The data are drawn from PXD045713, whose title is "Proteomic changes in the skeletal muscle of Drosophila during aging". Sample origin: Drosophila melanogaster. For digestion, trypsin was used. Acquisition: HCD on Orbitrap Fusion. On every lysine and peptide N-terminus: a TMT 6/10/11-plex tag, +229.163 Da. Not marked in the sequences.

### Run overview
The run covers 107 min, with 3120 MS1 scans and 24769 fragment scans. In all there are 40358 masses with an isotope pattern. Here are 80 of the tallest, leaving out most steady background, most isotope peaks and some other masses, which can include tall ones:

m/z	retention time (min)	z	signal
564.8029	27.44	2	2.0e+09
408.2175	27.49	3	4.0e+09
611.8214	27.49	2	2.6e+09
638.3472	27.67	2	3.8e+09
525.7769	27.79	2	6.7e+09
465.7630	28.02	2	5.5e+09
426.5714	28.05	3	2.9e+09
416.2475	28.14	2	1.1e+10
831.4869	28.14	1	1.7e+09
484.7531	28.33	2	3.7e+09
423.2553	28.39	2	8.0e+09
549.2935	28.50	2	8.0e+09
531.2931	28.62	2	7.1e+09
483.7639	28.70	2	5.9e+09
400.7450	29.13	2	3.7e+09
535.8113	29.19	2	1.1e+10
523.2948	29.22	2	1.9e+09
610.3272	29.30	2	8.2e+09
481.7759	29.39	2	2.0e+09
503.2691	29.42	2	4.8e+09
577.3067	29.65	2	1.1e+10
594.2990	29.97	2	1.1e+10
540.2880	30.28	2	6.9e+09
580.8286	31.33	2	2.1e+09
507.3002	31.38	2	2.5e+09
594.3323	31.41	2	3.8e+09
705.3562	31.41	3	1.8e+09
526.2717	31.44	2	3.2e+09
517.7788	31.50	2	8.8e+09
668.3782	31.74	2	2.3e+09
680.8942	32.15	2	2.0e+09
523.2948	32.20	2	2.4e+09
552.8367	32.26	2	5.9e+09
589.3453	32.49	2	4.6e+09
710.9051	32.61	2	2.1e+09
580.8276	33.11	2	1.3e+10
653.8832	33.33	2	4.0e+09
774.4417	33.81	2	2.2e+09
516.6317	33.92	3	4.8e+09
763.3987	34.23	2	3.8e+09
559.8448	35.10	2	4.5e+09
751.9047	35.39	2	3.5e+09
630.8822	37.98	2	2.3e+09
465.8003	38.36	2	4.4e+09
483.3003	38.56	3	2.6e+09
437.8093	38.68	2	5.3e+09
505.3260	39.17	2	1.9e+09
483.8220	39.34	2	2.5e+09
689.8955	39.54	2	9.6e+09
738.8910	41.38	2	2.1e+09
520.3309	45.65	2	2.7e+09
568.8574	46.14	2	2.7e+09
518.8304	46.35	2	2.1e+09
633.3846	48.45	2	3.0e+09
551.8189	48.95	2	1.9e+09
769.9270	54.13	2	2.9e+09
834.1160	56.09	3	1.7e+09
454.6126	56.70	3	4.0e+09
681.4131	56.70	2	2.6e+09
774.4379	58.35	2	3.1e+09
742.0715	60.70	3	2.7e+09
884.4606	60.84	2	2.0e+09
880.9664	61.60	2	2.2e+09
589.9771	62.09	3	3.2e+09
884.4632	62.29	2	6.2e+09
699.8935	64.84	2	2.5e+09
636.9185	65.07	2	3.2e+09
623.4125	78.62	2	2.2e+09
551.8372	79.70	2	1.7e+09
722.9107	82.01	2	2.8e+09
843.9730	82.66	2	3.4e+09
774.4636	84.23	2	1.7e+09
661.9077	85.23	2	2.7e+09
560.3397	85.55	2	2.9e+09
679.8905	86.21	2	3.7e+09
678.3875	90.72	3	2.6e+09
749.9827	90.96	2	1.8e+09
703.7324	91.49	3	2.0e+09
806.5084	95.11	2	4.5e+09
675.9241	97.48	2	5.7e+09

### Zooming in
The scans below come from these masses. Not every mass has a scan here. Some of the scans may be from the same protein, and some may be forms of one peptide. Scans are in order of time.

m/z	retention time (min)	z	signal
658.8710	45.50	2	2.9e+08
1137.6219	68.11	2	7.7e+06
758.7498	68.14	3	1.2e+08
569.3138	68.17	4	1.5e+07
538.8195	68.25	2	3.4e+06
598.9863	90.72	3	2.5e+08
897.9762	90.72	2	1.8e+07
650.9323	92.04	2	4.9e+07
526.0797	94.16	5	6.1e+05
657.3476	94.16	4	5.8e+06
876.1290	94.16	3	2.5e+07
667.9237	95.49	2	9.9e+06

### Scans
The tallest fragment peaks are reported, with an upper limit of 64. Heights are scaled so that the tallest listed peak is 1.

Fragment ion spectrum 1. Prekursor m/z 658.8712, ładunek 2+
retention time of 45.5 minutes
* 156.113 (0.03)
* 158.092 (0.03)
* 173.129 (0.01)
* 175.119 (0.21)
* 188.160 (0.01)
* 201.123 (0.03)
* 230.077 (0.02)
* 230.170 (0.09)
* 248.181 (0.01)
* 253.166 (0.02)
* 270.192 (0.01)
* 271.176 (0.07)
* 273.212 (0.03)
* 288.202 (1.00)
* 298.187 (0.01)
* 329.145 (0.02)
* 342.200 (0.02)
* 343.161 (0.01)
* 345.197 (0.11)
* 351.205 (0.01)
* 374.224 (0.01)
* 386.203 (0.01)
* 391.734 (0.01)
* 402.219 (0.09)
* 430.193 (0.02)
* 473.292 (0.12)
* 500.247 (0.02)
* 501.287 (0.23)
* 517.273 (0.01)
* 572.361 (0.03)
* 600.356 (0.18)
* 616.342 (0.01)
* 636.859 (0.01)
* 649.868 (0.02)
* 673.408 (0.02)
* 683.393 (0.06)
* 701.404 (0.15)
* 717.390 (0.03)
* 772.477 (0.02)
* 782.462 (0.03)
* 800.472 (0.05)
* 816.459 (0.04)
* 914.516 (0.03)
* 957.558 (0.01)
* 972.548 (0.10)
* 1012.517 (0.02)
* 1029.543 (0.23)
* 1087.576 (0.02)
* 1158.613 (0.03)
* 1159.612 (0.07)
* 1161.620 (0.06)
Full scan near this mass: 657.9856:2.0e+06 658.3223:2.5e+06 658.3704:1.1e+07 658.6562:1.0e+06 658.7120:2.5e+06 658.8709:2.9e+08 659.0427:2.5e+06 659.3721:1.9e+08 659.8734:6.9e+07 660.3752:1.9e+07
Match: DGVVTVNDIR, 99%
Marked peaks:
* 156.113 (0.03) (n/a)
* 158.092 (0.03) (y1-NH3)
* 173.129 (0.01) (int VT-CO)
* 175.119 (0.21) (y1)
* 188.160 (0.01) (n/a)
* 201.123 (0.03) (int VT)
* 230.077 (0.02) (int ND)
* 230.170 (0.09) (cleaved tag)
* 248.181 (0.01) (n/a)
* 253.166 (0.02) (n/a)
* 270.192 (0.01) (y2-H2O)
* 271.176 (0.07) (y2-NH3)
* 273.212 (0.03) (n/a)
* 288.202 (1.00) (y2)
* 298.187 (0.01) (n/a)
* 329.145 (0.02) (int VND)
* 342.200 (0.02) (n/a)
* 343.161 (0.01) (int NDI)
* 345.197 (0.11) (b1)
* 351.205 (0.01) (n/a)
* 374.224 (0.01) (a2)
* 386.203 (0.01) (y3-NH3)
* 391.734 (0.01) (n/a)
* 402.219 (0.09) (b2)
* 430.193 (0.02) (int TVND)
* 473.292 (0.12) (a3)
* 500.247 (0.02) (y4-NH3)
* 501.287 (0.23) (b3)
* 517.273 (0.01) (y4)
* 572.361 (0.03) (a4)
* 600.356 (0.18) (b4)
* 616.342 (0.01) (y5)
* 636.859 (0.01) (n/a)
* 649.868 (0.02) (parent-H2O^2+)
* 673.408 (0.02) (a5)
* 683.393 (0.06) (b5-H2O)
* 701.404 (0.15) (b5)
* 717.390 (0.03) (y6)
* 772.477 (0.02) (a6)
* 782.462 (0.03) (b6-H2O)
* 800.472 (0.05) (b6)
* 816.459 (0.04) (y7)
* 914.516 (0.03) (b7)
* 957.558 (0.01) (n/a)
* 972.548 (0.10) (y9)
* 1012.517 (0.02) (b8-NH3)
* 1029.543 (0.23) (b8)
* 1087.576 (0.02) (n/a)
* 1158.613 (0.03) (n/a)
* 1159.612 (0.07) (n/a)
* 1161.620 (0.06) (n/a)

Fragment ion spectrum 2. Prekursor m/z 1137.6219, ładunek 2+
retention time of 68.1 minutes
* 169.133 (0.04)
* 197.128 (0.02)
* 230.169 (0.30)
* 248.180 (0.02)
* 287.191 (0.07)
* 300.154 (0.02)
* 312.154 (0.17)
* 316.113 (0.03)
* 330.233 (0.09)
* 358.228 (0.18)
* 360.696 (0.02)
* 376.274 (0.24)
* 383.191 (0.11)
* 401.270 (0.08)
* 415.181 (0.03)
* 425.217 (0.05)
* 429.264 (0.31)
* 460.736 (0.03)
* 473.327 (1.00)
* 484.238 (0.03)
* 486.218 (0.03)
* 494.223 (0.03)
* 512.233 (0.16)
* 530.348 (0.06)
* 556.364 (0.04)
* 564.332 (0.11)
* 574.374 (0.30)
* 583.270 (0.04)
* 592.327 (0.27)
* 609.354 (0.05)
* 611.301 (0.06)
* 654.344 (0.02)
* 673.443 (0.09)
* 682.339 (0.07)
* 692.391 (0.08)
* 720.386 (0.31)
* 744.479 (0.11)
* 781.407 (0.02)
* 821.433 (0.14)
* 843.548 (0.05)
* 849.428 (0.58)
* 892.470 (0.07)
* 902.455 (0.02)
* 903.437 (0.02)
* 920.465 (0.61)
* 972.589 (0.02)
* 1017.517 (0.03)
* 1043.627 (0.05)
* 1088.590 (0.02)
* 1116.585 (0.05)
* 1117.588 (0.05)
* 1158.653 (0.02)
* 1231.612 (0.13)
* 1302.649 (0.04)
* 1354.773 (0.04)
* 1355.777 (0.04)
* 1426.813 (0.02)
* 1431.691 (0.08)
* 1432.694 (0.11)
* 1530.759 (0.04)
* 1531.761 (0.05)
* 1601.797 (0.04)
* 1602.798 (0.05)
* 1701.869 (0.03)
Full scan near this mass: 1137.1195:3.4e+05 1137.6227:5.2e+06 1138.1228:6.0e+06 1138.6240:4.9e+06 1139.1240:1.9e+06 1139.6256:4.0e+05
Match: GAAYQEAPVDAEVAVTPK, 99%
Marked peaks:
* 169.133 (0.04) (int PV-CO)
* 197.128 (0.02) (int PV)
* 230.169 (0.30) (cleaved tag)
* 248.180 (0.02) (n/a)
* 287.191 (0.07) (b1)
* 300.154 (0.02) (int AEV)
* 312.154 (0.17) (int PVD)
* 316.113 (0.03) (int DAE)
* 330.233 (0.09) (a2)
* 358.228 (0.18) (b2)
* 360.696 (0.02) (n/a)
* 376.274 (0.24) (y1)
* 383.191 (0.11) (int APVD)
* 401.270 (0.08) (a3)
* 415.181 (0.03) (int VDAE)
* 425.217 (0.05) (n/a)
* 429.264 (0.31) (b3)
* 460.736 (0.03) (n/a)
* 473.327 (1.00) (y2)
* 484.238 (0.03) (n/a)
* 486.218 (0.03) (n/a)
* 494.223 (0.03) (n/a)
* 512.233 (0.16) (int PVDAE)
* 530.348 (0.06) (n/a)
* 556.364 (0.04) (y3-H2O)
* 564.332 (0.11) (a4)
* 574.374 (0.30) (y3)
* 583.270 (0.04) (n/a)
* 592.327 (0.27) (b4)
* 609.354 (0.05) (n/a)
* 611.301 (0.06) (int PVDAEV)
* 654.344 (0.02) (n/a)
* 673.443 (0.09) (y4)
* 682.339 (0.07) (n/a)
* 692.391 (0.08) (a5)
* 720.386 (0.31) (b5)
* 744.479 (0.11) (y5)
* 781.407 (0.02) (n/a)
* 821.433 (0.14) (a6)
* 843.548 (0.05) (y6)
* 849.428 (0.58) (b6)
* 892.470 (0.07) (a7)
* 902.455 (0.02) (b7-H2O)
* 903.437 (0.02) (b7-NH3)
* 920.465 (0.61) (b7)
* 972.589 (0.02) (y7)
* 1017.517 (0.03) (b8)
* 1043.627 (0.05) (y8)
* 1088.590 (0.02) (a9)
* 1116.585 (0.05) (b9)
* 1117.588 (0.05) (b9 isotope)
* 1158.653 (0.02) (y9)
* 1231.612 (0.13) (b10)
* 1302.649 (0.04) (b11)
* 1354.773 (0.04) (y11)
* 1355.777 (0.04) (y11 isotope)
* 1426.813 (0.02) (n/a)
* 1431.691 (0.08) (b12)
* 1432.694 (0.11) (b12 isotope)
* 1530.759 (0.04) (b13)
* 1531.761 (0.05) (b13 isotope)
* 1601.797 (0.04) (b14)
* 1602.798 (0.05) (b14 isotope)
* 1701.869 (0.03) (n/a)

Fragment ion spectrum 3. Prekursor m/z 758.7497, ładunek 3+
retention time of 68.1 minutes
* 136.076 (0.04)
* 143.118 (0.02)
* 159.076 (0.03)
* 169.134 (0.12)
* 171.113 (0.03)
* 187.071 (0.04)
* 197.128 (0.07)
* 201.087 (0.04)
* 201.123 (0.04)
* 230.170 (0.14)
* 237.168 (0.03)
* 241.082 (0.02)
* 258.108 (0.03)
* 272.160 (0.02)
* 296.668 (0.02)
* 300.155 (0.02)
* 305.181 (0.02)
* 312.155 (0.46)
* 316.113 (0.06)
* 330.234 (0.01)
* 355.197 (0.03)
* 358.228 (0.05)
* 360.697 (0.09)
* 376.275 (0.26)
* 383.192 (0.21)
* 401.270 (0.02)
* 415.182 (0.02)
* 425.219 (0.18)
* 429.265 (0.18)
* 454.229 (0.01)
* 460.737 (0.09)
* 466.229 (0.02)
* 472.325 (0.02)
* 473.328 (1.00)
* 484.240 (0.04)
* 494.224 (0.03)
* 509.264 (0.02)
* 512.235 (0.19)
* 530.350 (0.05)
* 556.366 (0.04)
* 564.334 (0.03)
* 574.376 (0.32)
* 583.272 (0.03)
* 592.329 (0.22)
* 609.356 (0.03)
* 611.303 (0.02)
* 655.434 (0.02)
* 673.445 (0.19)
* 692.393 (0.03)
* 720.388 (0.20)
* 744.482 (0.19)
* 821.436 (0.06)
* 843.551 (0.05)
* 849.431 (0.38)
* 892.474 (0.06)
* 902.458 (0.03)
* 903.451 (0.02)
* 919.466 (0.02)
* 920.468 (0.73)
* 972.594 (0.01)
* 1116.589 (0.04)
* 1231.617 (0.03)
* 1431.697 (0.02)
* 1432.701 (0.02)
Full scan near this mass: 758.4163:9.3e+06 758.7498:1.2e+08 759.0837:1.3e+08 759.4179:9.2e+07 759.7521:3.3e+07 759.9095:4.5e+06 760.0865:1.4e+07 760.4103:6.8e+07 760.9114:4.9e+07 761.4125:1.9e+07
The same neutral mass as scan 2, in a different charge state and at about the same time. Recurring here: that scan's b12, y1, y2, y3, y4, y5, y6 and y7.
Match: GAAYQEAPVDAEVAVTPK, 99%
Marked peaks:
* 136.076 (0.04) (immonium Y)
* 143.118 (0.02) (int VA-CO)
* 159.076 (0.03) (int DA-CO)
* 169.134 (0.12) (int PV-CO)
* 171.113 (0.03) (int VA)
* 187.071 (0.04) (int DA)
* 197.128 (0.07) (int PV)
* 201.087 (0.04) (int EA)
* 201.123 (0.04) (int VT)
* 230.170 (0.14) (cleaved tag)
* 237.168 (0.03) (y2^2+)
* 241.082 (0.02) (n/a)
* 258.108 (0.03) (int QE)
* 272.160 (0.02) (int AVT)
* 296.668 (0.02) (n/a)
* 300.155 (0.02) (int AEV)
* 305.181 (0.02) (n/a)
* 312.155 (0.46) (int PVD)
* 316.113 (0.06) (int DAE)
* 330.234 (0.01) (a2)
* 355.197 (0.03) (n/a)
* 358.228 (0.05) (b2)
* 360.697 (0.09) (n/a)
* 376.275 (0.26) (y1)
* 383.192 (0.21) (int APVD)
* 401.270 (0.02) (a3)
* 415.182 (0.02) (int VDAE)
* 425.219 (0.18) (n/a)
* 429.265 (0.18) (b3)
* 454.229 (0.01) (n/a)
* 460.737 (0.09) (n/a)
* 466.229 (0.02) (n/a)
* 472.325 (0.02) (n/a)
* 473.328 (1.00) (y2)
* 484.240 (0.04) (n/a)
* 494.224 (0.03) (n/a)
* 509.264 (0.02) (n/a)
* 512.235 (0.19) (int PVDAE)
* 530.350 (0.05) (n/a)
* 556.366 (0.04) (y3-H2O)
* 564.334 (0.03) (a4)
* 574.376 (0.32) (y3)
* 583.272 (0.03) (n/a)
* 592.329 (0.22) (b4)
* 609.356 (0.03) (n/a)
* 611.303 (0.02) (int PVDAEV)
* 655.434 (0.02) (y4-H2O)
* 673.445 (0.19) (y4)
* 692.393 (0.03) (a5)
* 720.388 (0.20) (b5)
* 744.482 (0.19) (y5)
* 821.436 (0.06) (a6)
* 843.551 (0.05) (y6)
* 849.431 (0.38) (b6)
* 892.474 (0.06) (a7)
* 902.458 (0.03) (b7-H2O)
* 903.451 (0.02) (n/a)
* 919.466 (0.02) (n/a)
* 920.468 (0.73) (b7)
* 972.594 (0.01) (y7)
* 1116.589 (0.04) (b9)
* 1231.617 (0.03) (b10)
* 1431.697 (0.02) (b12)
* 1432.701 (0.02) (b12 isotope)

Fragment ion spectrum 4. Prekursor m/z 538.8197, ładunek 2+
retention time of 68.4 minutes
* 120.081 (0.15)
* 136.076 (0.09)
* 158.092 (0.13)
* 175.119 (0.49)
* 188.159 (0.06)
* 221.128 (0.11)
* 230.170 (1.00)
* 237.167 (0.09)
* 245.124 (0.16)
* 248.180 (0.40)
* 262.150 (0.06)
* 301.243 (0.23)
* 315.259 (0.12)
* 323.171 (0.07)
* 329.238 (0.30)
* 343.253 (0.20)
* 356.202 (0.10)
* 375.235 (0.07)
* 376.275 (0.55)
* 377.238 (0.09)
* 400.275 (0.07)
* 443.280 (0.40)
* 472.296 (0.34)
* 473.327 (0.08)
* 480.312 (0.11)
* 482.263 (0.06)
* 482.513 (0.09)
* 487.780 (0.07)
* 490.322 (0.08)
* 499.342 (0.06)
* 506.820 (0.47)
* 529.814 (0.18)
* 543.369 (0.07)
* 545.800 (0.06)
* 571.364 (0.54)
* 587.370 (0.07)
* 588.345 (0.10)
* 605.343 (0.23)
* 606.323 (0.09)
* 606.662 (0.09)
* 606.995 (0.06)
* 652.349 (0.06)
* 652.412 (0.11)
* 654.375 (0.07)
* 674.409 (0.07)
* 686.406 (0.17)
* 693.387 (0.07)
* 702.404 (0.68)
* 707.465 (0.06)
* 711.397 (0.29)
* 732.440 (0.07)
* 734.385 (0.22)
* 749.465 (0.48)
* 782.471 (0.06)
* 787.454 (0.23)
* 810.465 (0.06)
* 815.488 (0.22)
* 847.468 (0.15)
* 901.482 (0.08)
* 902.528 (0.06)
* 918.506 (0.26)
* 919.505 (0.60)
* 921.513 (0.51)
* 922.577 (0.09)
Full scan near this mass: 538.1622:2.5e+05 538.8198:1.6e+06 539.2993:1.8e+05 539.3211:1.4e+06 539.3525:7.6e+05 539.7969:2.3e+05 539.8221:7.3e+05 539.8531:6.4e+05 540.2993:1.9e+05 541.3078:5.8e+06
Match: LEVMLSR, 99%
Marked peaks:
* 120.081 (0.15) (n/a)
* 136.076 (0.09) (n/a)
* 158.092 (0.13) (y1-NH3)
* 175.119 (0.49) (y1)
* 188.159 (0.06) (n/a)
* 221.128 (0.11) (n/a)
* 230.170 (1.00) (cleaved tag)
* 237.167 (0.09) (n/a)
* 245.124 (0.16) (y2-NH3)
* 248.180 (0.40) (n/a)
* 262.150 (0.06) (y2)
* 301.243 (0.23) (n/a)
* 315.259 (0.12) (a1)
* 323.171 (0.07) (n/a)
* 329.238 (0.30) (n/a)
* 343.253 (0.20) (b1)
* 356.202 (0.10) (n/a)
* 375.235 (0.07) (y3)
* 376.275 (0.55) (n/a)
* 377.238 (0.09) (n/a)
* 400.275 (0.07) (n/a)
* 443.280 (0.40) (n/a)
* 472.296 (0.34) (b2)
* 473.327 (0.08) (n/a)
* 480.312 (0.11) (n/a)
* 482.263 (0.06) (n/a)
* 482.513 (0.09) (n/a)
* 487.780 (0.07) (n/a)
* 490.322 (0.08) (n/a)
* 499.342 (0.06) (n/a)
* 506.820 (0.47) (n/a)
* 529.814 (0.18) (parent-H2O^2+)
* 543.369 (0.07) (a3)
* 545.800 (0.06) (n/a)
* 571.364 (0.54) (b3)
* 587.370 (0.07) (n/a)
* 588.345 (0.10) (n/a)
* 605.343 (0.23) (y5)
* 606.323 (0.09) (n/a)
* 606.662 (0.09) (n/a)
* 606.995 (0.06) (n/a)
* 652.349 (0.06) (n/a)
* 652.412 (0.11) (n/a)
* 654.375 (0.07) (n/a)
* 674.409 (0.07) (a4)
* 686.406 (0.17) (n/a)
* 693.387 (0.07) (n/a)
* 702.404 (0.68) (b4)
* 707.465 (0.06) (n/a)
* 711.397 (0.29) (n/a)
* 732.440 (0.07) (n/a)
* 734.385 (0.22) (y6)
* 749.465 (0.48) (n/a)
* 782.471 (0.06) (n/a)
* 787.454 (0.23) (n/a)
* 810.465 (0.06) (n/a)
* 815.488 (0.22) (b5)
* 847.468 (0.15) (n/a)
* 901.482 (0.08) (n/a)
* 902.528 (0.06) (b6)
* 918.506 (0.26) (n/a)
* 919.505 (0.60) (n/a)
* 921.513 (0.51) (n/a)
* 922.577 (0.09) (n/a)

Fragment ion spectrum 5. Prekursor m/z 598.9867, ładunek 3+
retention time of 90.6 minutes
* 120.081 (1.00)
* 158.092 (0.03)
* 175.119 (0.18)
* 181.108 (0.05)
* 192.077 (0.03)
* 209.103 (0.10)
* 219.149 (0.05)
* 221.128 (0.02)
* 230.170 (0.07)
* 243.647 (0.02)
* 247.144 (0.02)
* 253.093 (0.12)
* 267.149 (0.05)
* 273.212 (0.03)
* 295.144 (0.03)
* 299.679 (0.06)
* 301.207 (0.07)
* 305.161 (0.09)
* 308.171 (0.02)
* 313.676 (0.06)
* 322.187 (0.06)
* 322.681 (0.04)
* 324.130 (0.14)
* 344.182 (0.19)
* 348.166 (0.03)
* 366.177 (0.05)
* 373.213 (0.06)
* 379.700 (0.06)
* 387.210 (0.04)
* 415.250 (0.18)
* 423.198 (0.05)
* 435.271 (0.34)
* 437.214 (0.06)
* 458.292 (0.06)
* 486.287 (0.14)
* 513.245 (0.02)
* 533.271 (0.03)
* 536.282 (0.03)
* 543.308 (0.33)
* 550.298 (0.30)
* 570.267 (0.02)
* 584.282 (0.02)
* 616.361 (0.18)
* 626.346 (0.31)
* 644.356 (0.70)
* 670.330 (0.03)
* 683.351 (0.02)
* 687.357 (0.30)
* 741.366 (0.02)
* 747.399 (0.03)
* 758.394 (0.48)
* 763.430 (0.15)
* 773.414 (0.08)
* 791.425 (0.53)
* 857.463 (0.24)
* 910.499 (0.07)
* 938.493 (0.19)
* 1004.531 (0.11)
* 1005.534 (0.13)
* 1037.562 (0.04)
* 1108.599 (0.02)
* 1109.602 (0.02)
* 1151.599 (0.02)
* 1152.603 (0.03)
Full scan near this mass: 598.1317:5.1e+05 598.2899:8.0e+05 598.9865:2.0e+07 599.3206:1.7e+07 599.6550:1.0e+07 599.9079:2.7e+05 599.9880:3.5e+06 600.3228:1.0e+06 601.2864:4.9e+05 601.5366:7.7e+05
Match: ANAGTFFVAHDIFR, 99%
Marked peaks:
* 120.081 (1.00) (immonium F)
* 158.092 (0.03) (y1-NH3)
* 175.119 (0.18) (y1)
* 181.108 (0.05) (int AH-CO)
* 192.077 (0.03) (n/a)
* 209.103 (0.10) (int AH)
* 219.149 (0.05) (int FV-CO)
* 221.128 (0.02) (n/a)
* 230.170 (0.07) (cleaved tag)
* 243.647 (0.02) (n/a)
* 247.144 (0.02) (int FV)
* 253.093 (0.12) (int HD)
* 267.149 (0.05) (int FF-CO)
* 273.212 (0.03) (a1)
* 295.144 (0.03) (int FF)
* 299.679 (0.06) (n/a)
* 301.207 (0.07) (b1)
* 305.161 (0.09) (y2-NH3)
* 308.171 (0.02) (int VAH)
* 313.676 (0.06) (n/a)
* 322.187 (0.06) (y2)
* 322.681 (0.04) (n/a)
* 324.130 (0.14) (int AHD)
* 344.182 (0.19) (y5^2+)
* 348.166 (0.03) (n/a)
* 366.177 (0.05) (int HDI)
* 373.213 (0.06) (n/a)
* 379.700 (0.06) (y6^2+)
* 387.210 (0.04) (n/a)
* 415.250 (0.18) (b2)
* 423.198 (0.05) (int VAHD)
* 435.271 (0.34) (y3)
* 437.214 (0.06) (int AHDI)
* 458.292 (0.06) (a3)
* 486.287 (0.14) (b3)
* 513.245 (0.02) (int HDIF)
* 533.271 (0.03) (y4-NH3)
* 536.282 (0.03) (n/a)
* 543.308 (0.33) (b4)
* 550.298 (0.30) (y4)
* 570.267 (0.02) (n/a)
* 584.282 (0.02) (n/a)
* 616.361 (0.18) (a5)
* 626.346 (0.31) (b5-H2O)
* 644.356 (0.70) (b5)
* 670.330 (0.03) (y5-NH3)
* 683.351 (0.02) (n/a)
* 687.357 (0.30) (y5)
* 741.366 (0.02) (y6-NH3)
* 747.399 (0.03) (n/a)
* 758.394 (0.48) (y6)
* 763.430 (0.15) (a6)
* 773.414 (0.08) (b6-H2O)
* 791.425 (0.53) (b6)
* 857.463 (0.24) (y7)
* 910.499 (0.07) (a7)
* 938.493 (0.19) (b7)
* 1004.531 (0.11) (y8)
* 1005.534 (0.13) (y8 isotope)
* 1037.562 (0.04) (b8)
* 1108.599 (0.02) (b9)
* 1109.602 (0.02) (b9 isotope)
* 1151.599 (0.02) (y9)
* 1152.603 (0.03) (y9 isotope)

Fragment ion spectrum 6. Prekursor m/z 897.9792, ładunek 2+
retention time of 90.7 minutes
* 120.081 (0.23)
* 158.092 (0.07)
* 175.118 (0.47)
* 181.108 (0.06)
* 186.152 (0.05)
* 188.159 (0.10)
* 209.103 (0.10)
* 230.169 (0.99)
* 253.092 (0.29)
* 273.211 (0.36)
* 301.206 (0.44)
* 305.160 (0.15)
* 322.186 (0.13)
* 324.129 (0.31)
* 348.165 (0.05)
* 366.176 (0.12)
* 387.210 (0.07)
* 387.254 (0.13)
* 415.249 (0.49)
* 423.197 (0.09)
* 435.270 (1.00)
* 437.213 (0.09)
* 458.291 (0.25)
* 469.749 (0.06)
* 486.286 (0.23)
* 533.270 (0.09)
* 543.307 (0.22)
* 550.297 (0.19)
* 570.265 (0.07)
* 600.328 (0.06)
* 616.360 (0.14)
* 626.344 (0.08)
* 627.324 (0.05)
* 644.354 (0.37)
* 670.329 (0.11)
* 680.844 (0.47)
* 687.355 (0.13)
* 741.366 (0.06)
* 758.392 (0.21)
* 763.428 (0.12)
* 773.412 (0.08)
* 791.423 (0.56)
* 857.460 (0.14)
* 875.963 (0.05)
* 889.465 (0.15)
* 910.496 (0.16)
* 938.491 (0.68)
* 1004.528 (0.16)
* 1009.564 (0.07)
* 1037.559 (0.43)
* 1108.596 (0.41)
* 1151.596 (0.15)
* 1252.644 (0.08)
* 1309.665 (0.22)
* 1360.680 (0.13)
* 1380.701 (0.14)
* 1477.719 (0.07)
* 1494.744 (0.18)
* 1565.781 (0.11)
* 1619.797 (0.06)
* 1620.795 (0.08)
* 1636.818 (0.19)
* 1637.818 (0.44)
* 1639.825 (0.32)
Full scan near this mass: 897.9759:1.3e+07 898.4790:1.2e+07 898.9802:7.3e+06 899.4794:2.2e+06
The same neutral mass as scan 5, at another charge and at about the same time. Shared peaks include that scan's y2, y3, y4, y5, y6, y7, y8 and y9.
Match: ANAGTFFVAHDIFR, 99%
Marked peaks:
* 120.081 (0.23) (immonium F)
* 158.092 (0.07) (y1-NH3)
* 175.118 (0.47) (y1)
* 181.108 (0.06) (int AH-CO)
* 186.152 (0.05) (n/a)
* 188.159 (0.10) (n/a)
* 209.103 (0.10) (int AH)
* 230.169 (0.99) (cleaved tag)
* 253.092 (0.29) (int HD)
* 273.211 (0.36) (a1)
* 301.206 (0.44) (b1)
* 305.160 (0.15) (y2-NH3)
* 322.186 (0.13) (y2)
* 324.129 (0.31) (int AHD)
* 348.165 (0.05) (n/a)
* 366.176 (0.12) (int HDI)
* 387.210 (0.07) (n/a)
* 387.254 (0.13) (a2)
* 415.249 (0.49) (b2)
* 423.197 (0.09) (int VAHD)
* 435.270 (1.00) (y3)
* 437.213 (0.09) (int AHDI)
* 458.291 (0.25) (a3)
* 469.749 (0.06) (n/a)
* 486.286 (0.23) (b3)
* 533.270 (0.09) (y4-NH3)
* 543.307 (0.22) (b4)
* 550.297 (0.19) (y4)
* 570.265 (0.07) (n/a)
* 600.328 (0.06) (n/a)
* 616.360 (0.14) (a5)
* 626.344 (0.08) (b5-H2O)
* 627.324 (0.05) (b5-NH3)
* 644.354 (0.37) (b5)
* 670.329 (0.11) (y5-NH3)
* 680.844 (0.47) (b11^2+)
* 687.355 (0.13) (y5)
* 741.366 (0.06) (y6-NH3)
* 758.392 (0.21) (y6)
* 763.428 (0.12) (a6)
* 773.412 (0.08) (b6-H2O)
* 791.423 (0.56) (b6)
* 857.460 (0.14) (y7)
* 875.963 (0.05) (n/a)
* 889.465 (0.15) (parent-NH3^2+)
* 910.496 (0.16) (a7)
* 938.491 (0.68) (b7)
* 1004.528 (0.16) (y8)
* 1009.564 (0.07) (a8)
* 1037.559 (0.43) (b8)
* 1108.596 (0.41) (b9)
* 1151.596 (0.15) (y9)
* 1252.644 (0.08) (y10)
* 1309.665 (0.22) (y11)
* 1360.680 (0.13) (b11)
* 1380.701 (0.14) (y12)
* 1477.719 (0.07) (y13-NH3)
* 1494.744 (0.18) (y13)
* 1565.781 (0.11) (n/a)
* 1619.797 (0.06) (n/a)
* 1620.795 (0.08) (n/a)
* 1636.818 (0.19) (n/a)
* 1637.818 (0.44) (n/a)
* 1639.825 (0.32) (n/a)

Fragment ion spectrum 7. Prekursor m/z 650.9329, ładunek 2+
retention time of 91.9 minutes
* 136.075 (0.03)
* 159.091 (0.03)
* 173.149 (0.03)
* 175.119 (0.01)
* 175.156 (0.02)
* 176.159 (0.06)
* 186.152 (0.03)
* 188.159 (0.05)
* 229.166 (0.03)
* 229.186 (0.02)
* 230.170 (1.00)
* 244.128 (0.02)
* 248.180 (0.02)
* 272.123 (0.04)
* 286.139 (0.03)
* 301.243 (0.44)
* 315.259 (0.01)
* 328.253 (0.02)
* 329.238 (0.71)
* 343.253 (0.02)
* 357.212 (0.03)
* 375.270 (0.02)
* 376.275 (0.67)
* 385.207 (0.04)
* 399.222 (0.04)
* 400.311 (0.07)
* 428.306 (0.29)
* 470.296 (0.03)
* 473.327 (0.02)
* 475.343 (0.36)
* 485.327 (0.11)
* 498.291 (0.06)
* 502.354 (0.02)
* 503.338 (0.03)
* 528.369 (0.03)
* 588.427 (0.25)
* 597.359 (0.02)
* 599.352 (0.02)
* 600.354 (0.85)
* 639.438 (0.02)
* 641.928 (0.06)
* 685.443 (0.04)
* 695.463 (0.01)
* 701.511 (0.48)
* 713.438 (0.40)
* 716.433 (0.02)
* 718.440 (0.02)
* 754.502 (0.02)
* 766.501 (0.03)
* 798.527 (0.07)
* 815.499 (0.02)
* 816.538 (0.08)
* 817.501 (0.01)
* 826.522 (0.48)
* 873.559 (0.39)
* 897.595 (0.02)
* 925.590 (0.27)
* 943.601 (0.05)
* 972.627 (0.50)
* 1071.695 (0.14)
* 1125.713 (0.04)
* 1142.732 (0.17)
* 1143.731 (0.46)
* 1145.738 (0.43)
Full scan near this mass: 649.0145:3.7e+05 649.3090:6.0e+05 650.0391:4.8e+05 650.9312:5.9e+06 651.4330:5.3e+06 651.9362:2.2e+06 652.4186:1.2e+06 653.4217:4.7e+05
Match: VVGDLLVK, 99%
Marked peaks:
* 136.075 (0.03) (n/a)
* 159.091 (0.03) (n/a)
* 173.149 (0.03) (n/a)
* 175.119 (0.01) (n/a)
* 175.156 (0.02) (n/a)
* 176.159 (0.06) (n/a)
* 186.152 (0.03) (n/a)
* 188.159 (0.05) (n/a)
* 229.166 (0.03) (n/a)
* 229.186 (0.02) (n/a)
* 230.170 (1.00) (cleaved tag)
* 244.128 (0.02) (n/a)
* 248.180 (0.02) (n/a)
* 272.123 (0.04) (int VGD)
* 286.139 (0.03) (int GDL)
* 301.243 (0.44) (a1)
* 315.259 (0.01) (n/a)
* 328.253 (0.02) (n/a)
* 329.238 (0.71) (b1)
* 343.253 (0.02) (n/a)
* 357.212 (0.03) (n/a)
* 375.270 (0.02) (n/a)
* 376.275 (0.67) (y1)
* 385.207 (0.04) (int VGDL)
* 399.222 (0.04) (int GDLL)
* 400.311 (0.07) (a2)
* 428.306 (0.29) (b2)
* 470.296 (0.03) (n/a)
* 473.327 (0.02) (n/a)
* 475.343 (0.36) (y2)
* 485.327 (0.11) (b3)
* 498.291 (0.06) (n/a)
* 502.354 (0.02) (n/a)
* 503.338 (0.03) (n/a)
* 528.369 (0.03) (n/a)
* 588.427 (0.25) (y3)
* 597.359 (0.02) (n/a)
* 599.352 (0.02) (n/a)
* 600.354 (0.85) (b4)
* 639.438 (0.02) (n/a)
* 641.928 (0.06) (parent-H2O^2+)
* 685.443 (0.04) (a5)
* 695.463 (0.01) (n/a)
* 701.511 (0.48) (y4)
* 713.438 (0.40) (b5)
* 716.433 (0.02) (n/a)
* 718.440 (0.02) (n/a)
* 754.502 (0.02) (n/a)
* 766.501 (0.03) (n/a)
* 798.527 (0.07) (y5-H2O)
* 815.499 (0.02) (n/a)
* 816.538 (0.08) (y5)
* 817.501 (0.01) (n/a)
* 826.522 (0.48) (b6)
* 873.559 (0.39) (y6)
* 897.595 (0.02) (a7)
* 925.590 (0.27) (b7)
* 943.601 (0.05) (n/a)
* 972.627 (0.50) (y7)
* 1071.695 (0.14) (n/a)
* 1125.713 (0.04) (n/a)
* 1142.732 (0.17) (n/a)
* 1143.731 (0.46) (n/a)
* 1145.738 (0.43) (n/a)

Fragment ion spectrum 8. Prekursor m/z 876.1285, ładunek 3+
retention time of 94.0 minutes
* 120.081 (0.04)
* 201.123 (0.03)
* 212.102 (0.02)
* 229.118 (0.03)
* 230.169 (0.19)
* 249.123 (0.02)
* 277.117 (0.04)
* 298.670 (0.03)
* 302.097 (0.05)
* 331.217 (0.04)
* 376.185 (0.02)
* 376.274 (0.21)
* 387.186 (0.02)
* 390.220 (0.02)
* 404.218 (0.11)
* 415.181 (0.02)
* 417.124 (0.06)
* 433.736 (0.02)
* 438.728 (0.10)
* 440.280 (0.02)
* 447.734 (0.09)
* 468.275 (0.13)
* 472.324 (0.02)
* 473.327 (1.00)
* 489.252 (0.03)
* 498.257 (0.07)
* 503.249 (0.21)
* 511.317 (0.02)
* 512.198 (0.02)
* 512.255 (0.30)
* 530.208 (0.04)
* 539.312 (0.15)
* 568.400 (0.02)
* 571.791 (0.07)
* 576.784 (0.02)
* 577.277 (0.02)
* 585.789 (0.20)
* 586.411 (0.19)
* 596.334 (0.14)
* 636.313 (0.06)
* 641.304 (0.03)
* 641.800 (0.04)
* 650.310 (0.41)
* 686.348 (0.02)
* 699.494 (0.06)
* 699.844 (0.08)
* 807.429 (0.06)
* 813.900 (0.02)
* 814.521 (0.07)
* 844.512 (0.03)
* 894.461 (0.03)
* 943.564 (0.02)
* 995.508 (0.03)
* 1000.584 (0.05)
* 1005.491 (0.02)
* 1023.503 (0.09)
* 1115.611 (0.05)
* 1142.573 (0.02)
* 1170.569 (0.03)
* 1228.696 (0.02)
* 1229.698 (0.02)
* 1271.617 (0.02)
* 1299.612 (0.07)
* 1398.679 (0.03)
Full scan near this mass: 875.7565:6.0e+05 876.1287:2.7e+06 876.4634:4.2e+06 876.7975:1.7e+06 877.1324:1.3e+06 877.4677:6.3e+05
Match: THAGPNSEFEVLDGEDILPK, 99%
Marked peaks:
* 120.081 (0.04) (immonium F)
* 201.123 (0.03) (int EV-CO)
* 212.102 (0.02) (int PN)
* 229.118 (0.03) (int EV)
* 230.169 (0.19) (cleaved tag)
* 249.123 (0.02) (int EF-CO)
* 277.117 (0.04) (int EF)
* 298.670 (0.03) (b4^2+)
* 302.097 (0.05) (int DGE)
* 331.217 (0.04) (b1)
* 376.185 (0.02) (int FEV)
* 376.274 (0.21) (y1)
* 387.186 (0.02) (n/a)
* 390.220 (0.02) (n/a)
* 404.218 (0.11) (b6^2+)
* 415.181 (0.02) (int LDGE)
* 417.124 (0.06) (int DGED)
* 433.736 (0.02) (n/a)
* 438.728 (0.10) (b7-H2O^2+)
* 440.280 (0.02) (a2)
* 447.734 (0.09) (b7^2+)
* 468.275 (0.13) (b2)
* 472.324 (0.02) (n/a)
* 473.327 (1.00) (y2)
* 489.252 (0.03) (n/a)
* 498.257 (0.07) (n/a)
* 503.249 (0.21) (b8-H2O^2+)
* 511.317 (0.02) (a3)
* 512.198 (0.02) (n/a)
* 512.255 (0.30) (b8^2+)
* 530.208 (0.04) (n/a)
* 539.312 (0.15) (b3)
* 568.400 (0.02) (y3-H2O)
* 571.791 (0.07) (n/a)
* 576.784 (0.02) (b9-H2O^2+)
* 577.277 (0.02) (b9-NH3^2+)
* 585.789 (0.20) (b9^2+)
* 586.411 (0.19) (y3)
* 596.334 (0.14) (b4)
* 636.313 (0.06) (n/a)
* 641.304 (0.03) (b10-H2O^2+)
* 641.800 (0.04) (b10-NH3^2+)
* 650.310 (0.41) (b10^2+)
* 686.348 (0.02) (n/a)
* 699.494 (0.06) (y4)
* 699.844 (0.08) (b11^2+)
* 807.429 (0.06) (b6)
* 813.900 (0.02) (b13^2+)
* 814.521 (0.07) (y5)
* 844.512 (0.03) (n/a)
* 894.461 (0.03) (b7)
* 943.564 (0.02) (y6)
* 995.508 (0.03) (a8)
* 1000.584 (0.05) (y7)
* 1005.491 (0.02) (b8-H2O)
* 1023.503 (0.09) (b8)
* 1115.611 (0.05) (y8)
* 1142.573 (0.02) (a9)
* 1170.569 (0.03) (b9)
* 1228.696 (0.02) (y9)
* 1229.698 (0.02) (y9 isotope)
* 1271.617 (0.02) (a10)
* 1299.612 (0.07) (b10)
* 1398.679 (0.03) (b11)

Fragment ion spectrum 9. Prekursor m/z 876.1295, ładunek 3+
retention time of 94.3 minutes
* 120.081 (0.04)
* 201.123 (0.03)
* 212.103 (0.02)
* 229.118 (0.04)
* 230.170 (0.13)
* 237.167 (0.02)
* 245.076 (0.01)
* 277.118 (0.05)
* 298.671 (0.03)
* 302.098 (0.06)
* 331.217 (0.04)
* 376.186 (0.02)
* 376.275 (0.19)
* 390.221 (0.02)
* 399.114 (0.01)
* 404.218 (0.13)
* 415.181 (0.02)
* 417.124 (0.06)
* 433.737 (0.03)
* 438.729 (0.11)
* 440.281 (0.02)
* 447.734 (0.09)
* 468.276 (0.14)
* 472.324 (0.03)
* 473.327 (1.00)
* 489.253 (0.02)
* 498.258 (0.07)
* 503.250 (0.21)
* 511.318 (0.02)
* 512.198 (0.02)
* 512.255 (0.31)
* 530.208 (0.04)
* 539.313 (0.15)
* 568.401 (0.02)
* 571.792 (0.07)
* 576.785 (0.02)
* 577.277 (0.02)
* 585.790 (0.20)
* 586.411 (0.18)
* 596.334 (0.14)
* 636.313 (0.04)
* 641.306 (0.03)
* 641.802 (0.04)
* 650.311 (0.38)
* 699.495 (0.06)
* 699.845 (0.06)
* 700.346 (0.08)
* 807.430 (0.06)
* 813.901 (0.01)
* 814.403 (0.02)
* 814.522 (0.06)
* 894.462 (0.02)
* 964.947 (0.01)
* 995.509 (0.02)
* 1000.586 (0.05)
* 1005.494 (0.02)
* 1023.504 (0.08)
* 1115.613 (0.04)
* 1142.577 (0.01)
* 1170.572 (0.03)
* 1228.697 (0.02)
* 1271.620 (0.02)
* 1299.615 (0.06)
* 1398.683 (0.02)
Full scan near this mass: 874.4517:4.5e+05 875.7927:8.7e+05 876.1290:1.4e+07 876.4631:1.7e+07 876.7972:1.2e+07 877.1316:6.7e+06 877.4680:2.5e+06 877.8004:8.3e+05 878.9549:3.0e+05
Same precursor as scan 8 and at about the same time. Recurring here: scan 8's y1, y2, y3, y4, y5, y7, y8 and y9.
Match: THAGPNSEFEVLDGEDILPK, 99%
Marked peaks:
* 120.081 (0.04) (immonium F)
* 201.123 (0.03) (int EV-CO)
* 212.103 (0.02) (int PN)
* 229.118 (0.04) (int EV)
* 230.170 (0.13) (cleaved tag)
* 237.167 (0.02) (y2^2+)
* 245.076 (0.01) (int ED)
* 277.118 (0.05) (int EF)
* 298.671 (0.03) (b4^2+)
* 302.098 (0.06) (int DGE)
* 331.217 (0.04) (b1)
* 376.186 (0.02) (int FEV)
* 376.275 (0.19) (y1)
* 390.221 (0.02) (n/a)
* 399.114 (0.01) (n/a)
* 404.218 (0.13) (b6^2+)
* 415.181 (0.02) (int LDGE)
* 417.124 (0.06) (int DGED)
* 433.737 (0.03) (n/a)
* 438.729 (0.11) (b7-H2O^2+)
* 440.281 (0.02) (a2)
* 447.734 (0.09) (b7^2+)
* 468.276 (0.14) (b2)
* 472.324 (0.03) (n/a)
* 473.327 (1.00) (y2)
* 489.253 (0.02) (n/a)
* 498.258 (0.07) (n/a)
* 503.250 (0.21) (b8-H2O^2+)
* 511.318 (0.02) (a3)
* 512.198 (0.02) (n/a)
* 512.255 (0.31) (b8^2+)
* 530.208 (0.04) (n/a)
* 539.313 (0.15) (b3)
* 568.401 (0.02) (y3-H2O)
* 571.792 (0.07) (n/a)
* 576.785 (0.02) (b9-H2O^2+)
* 577.277 (0.02) (b9-NH3^2+)
* 585.790 (0.20) (b9^2+)
* 586.411 (0.18) (y3)
* 596.334 (0.14) (b4)
* 636.313 (0.04) (n/a)
* 641.306 (0.03) (b10-H2O^2+)
* 641.802 (0.04) (b10-NH3^2+)
* 650.311 (0.38) (b10^2+)
* 699.495 (0.06) (y4)
* 699.845 (0.06) (b11^2+)
* 700.346 (0.08) (b11^2+ isotope)
* 807.430 (0.06) (b6)
* 813.901 (0.01) (b13^2+)
* 814.403 (0.02) (b13^2+ isotope)
* 814.522 (0.06) (y5)
* 894.462 (0.02) (b7)
* 964.947 (0.01) (n/a)
* 995.509 (0.02) (a8)
* 1000.586 (0.05) (y7)
* 1005.494 (0.02) (b8-H2O)
* 1023.504 (0.08) (b8)
* 1115.613 (0.04) (y8)
* 1142.577 (0.01) (a9)
* 1170.572 (0.03) (b9)
* 1228.697 (0.02) (y9)
* 1271.620 (0.02) (a10)
* 1299.615 (0.06) (b10)
* 1398.683 (0.02) (b11)

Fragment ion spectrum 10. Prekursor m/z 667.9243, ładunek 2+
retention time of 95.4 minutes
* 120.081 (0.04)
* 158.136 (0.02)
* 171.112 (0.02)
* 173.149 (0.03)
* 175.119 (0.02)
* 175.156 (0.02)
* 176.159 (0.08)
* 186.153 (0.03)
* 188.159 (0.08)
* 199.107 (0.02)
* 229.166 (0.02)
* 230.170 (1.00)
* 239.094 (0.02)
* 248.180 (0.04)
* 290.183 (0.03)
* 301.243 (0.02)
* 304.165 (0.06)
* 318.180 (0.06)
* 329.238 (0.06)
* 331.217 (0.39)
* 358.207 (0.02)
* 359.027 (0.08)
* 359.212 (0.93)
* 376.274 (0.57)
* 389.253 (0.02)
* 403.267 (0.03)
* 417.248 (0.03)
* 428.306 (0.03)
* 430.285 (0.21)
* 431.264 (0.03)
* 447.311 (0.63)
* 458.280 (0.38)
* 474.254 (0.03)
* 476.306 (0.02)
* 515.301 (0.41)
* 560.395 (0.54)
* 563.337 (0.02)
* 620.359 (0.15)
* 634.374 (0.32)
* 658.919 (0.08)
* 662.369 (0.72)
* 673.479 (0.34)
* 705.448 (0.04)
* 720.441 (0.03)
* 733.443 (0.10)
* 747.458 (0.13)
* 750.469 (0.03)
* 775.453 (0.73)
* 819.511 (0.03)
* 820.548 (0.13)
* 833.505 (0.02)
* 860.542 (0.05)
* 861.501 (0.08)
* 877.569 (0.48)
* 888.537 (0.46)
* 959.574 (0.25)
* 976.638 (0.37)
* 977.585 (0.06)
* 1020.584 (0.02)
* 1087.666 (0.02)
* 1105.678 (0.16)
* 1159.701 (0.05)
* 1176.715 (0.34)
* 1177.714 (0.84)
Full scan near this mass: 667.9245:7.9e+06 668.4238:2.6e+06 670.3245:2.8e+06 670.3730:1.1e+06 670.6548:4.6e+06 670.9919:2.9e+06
Match: EVGFLLAK, 99%
Marked peaks:
* 120.081 (0.04) (immonium F)
* 158.136 (0.02) (n/a)
* 171.112 (0.02) (n/a)
* 173.149 (0.03) (n/a)
* 175.119 (0.02) (n/a)
* 175.156 (0.02) (n/a)
* 176.159 (0.08) (n/a)
* 186.153 (0.03) (n/a)
* 188.159 (0.08) (n/a)
* 199.107 (0.02) (n/a)
* 229.166 (0.02) (n/a)
* 230.170 (1.00) (cleaved tag)
* 239.094 (0.02) (n/a)
* 248.180 (0.04) (n/a)
* 290.183 (0.03) (n/a)
* 301.243 (0.02) (n/a)
* 304.165 (0.06) (int VGF)
* 318.180 (0.06) (int GFL)
* 329.238 (0.06) (n/a)
* 331.217 (0.39) (a1)
* 358.207 (0.02) (n/a)
* 359.027 (0.08) (n/a)
* 359.212 (0.93) (b1)
* 376.274 (0.57) (y1)
* 389.253 (0.02) (n/a)
* 403.267 (0.03) (n/a)
* 417.248 (0.03) (int VGFL)
* 428.306 (0.03) (n/a)
* 430.285 (0.21) (a2)
* 431.264 (0.03) (int GFLL)
* 447.311 (0.63) (y2)
* 458.280 (0.38) (b2)
* 474.254 (0.03) (n/a)
* 476.306 (0.02) (n/a)
* 515.301 (0.41) (b3)
* 560.395 (0.54) (y3)
* 563.337 (0.02) (n/a)
* 620.359 (0.15) (n/a)
* 634.374 (0.32) (a4)
* 658.919 (0.08) (parent-H2O^2+)
* 662.369 (0.72) (b4)
* 673.479 (0.34) (y4)
* 705.448 (0.04) (n/a)
* 720.441 (0.03) (n/a)
* 733.443 (0.10) (n/a)
* 747.458 (0.13) (a5)
* 750.469 (0.03) (n/a)
* 775.453 (0.73) (b5)
* 819.511 (0.03) (n/a)
* 820.548 (0.13) (y5)
* 833.505 (0.02) (n/a)
* 860.542 (0.05) (y6-NH3)
* 861.501 (0.08) (n/a)
* 877.569 (0.48) (y6)
* 888.537 (0.46) (b6)
* 959.574 (0.25) (b7)
* 976.638 (0.37) (y7)
* 977.585 (0.06) (n/a)
* 1020.584 (0.02) (n/a)
* 1087.666 (0.02) (n/a)
* 1105.678 (0.16) (n/a)
* 1159.701 (0.05) (n/a)
* 1176.715 (0.34) (n/a)
* 1177.714 (0.84) (n/a)

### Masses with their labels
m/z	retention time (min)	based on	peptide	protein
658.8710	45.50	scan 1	DGVVTVNDIR	Letm1
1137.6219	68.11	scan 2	GAAYQEAPVDAEVAVTPK	OtopLa
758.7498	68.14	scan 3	GAAYQEAPVDAEVAVTPK	OtopLa
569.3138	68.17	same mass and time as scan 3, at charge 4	GAAYQEAPVDAEVAVTPK	OtopLa
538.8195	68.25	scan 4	LEVMLSR	OtopLa
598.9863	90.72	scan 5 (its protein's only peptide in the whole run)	ANAGTFFVAHDIFR	Ntf-2 (rests on one peptide)
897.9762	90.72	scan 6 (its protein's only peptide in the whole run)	ANAGTFFVAHDIFR	Ntf-2 (rests on one peptide)
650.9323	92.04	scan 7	VVGDLLVK	Letm1
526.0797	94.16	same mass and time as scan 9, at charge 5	THAGPNSEFEVLDGEDILPK	OtopLa
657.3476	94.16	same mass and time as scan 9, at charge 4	THAGPNSEFEVLDGEDILPK	OtopLa
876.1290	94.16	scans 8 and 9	THAGPNSEFEVLDGEDILPK	OtopLa
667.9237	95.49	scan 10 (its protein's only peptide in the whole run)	EVGFLLAK	Aminopeptidase (Q95SR0) (rests on one peptide)

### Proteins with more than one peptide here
- Scans 1 and 7: 2 peptides of Mitochondrial proton/calcium exchanger protein (Letm1, P91927). These scans cover residues 691-698 and 787-796 of its 1013 residues.
- Scans 2, 3, 4, 8 and 9: 3 peptides of Otopterin-like a isoform p (OtopLa, A0A8K1YXJ9). These scans cover residues 199-216, 365-384 and 701-707 of its 947 residues.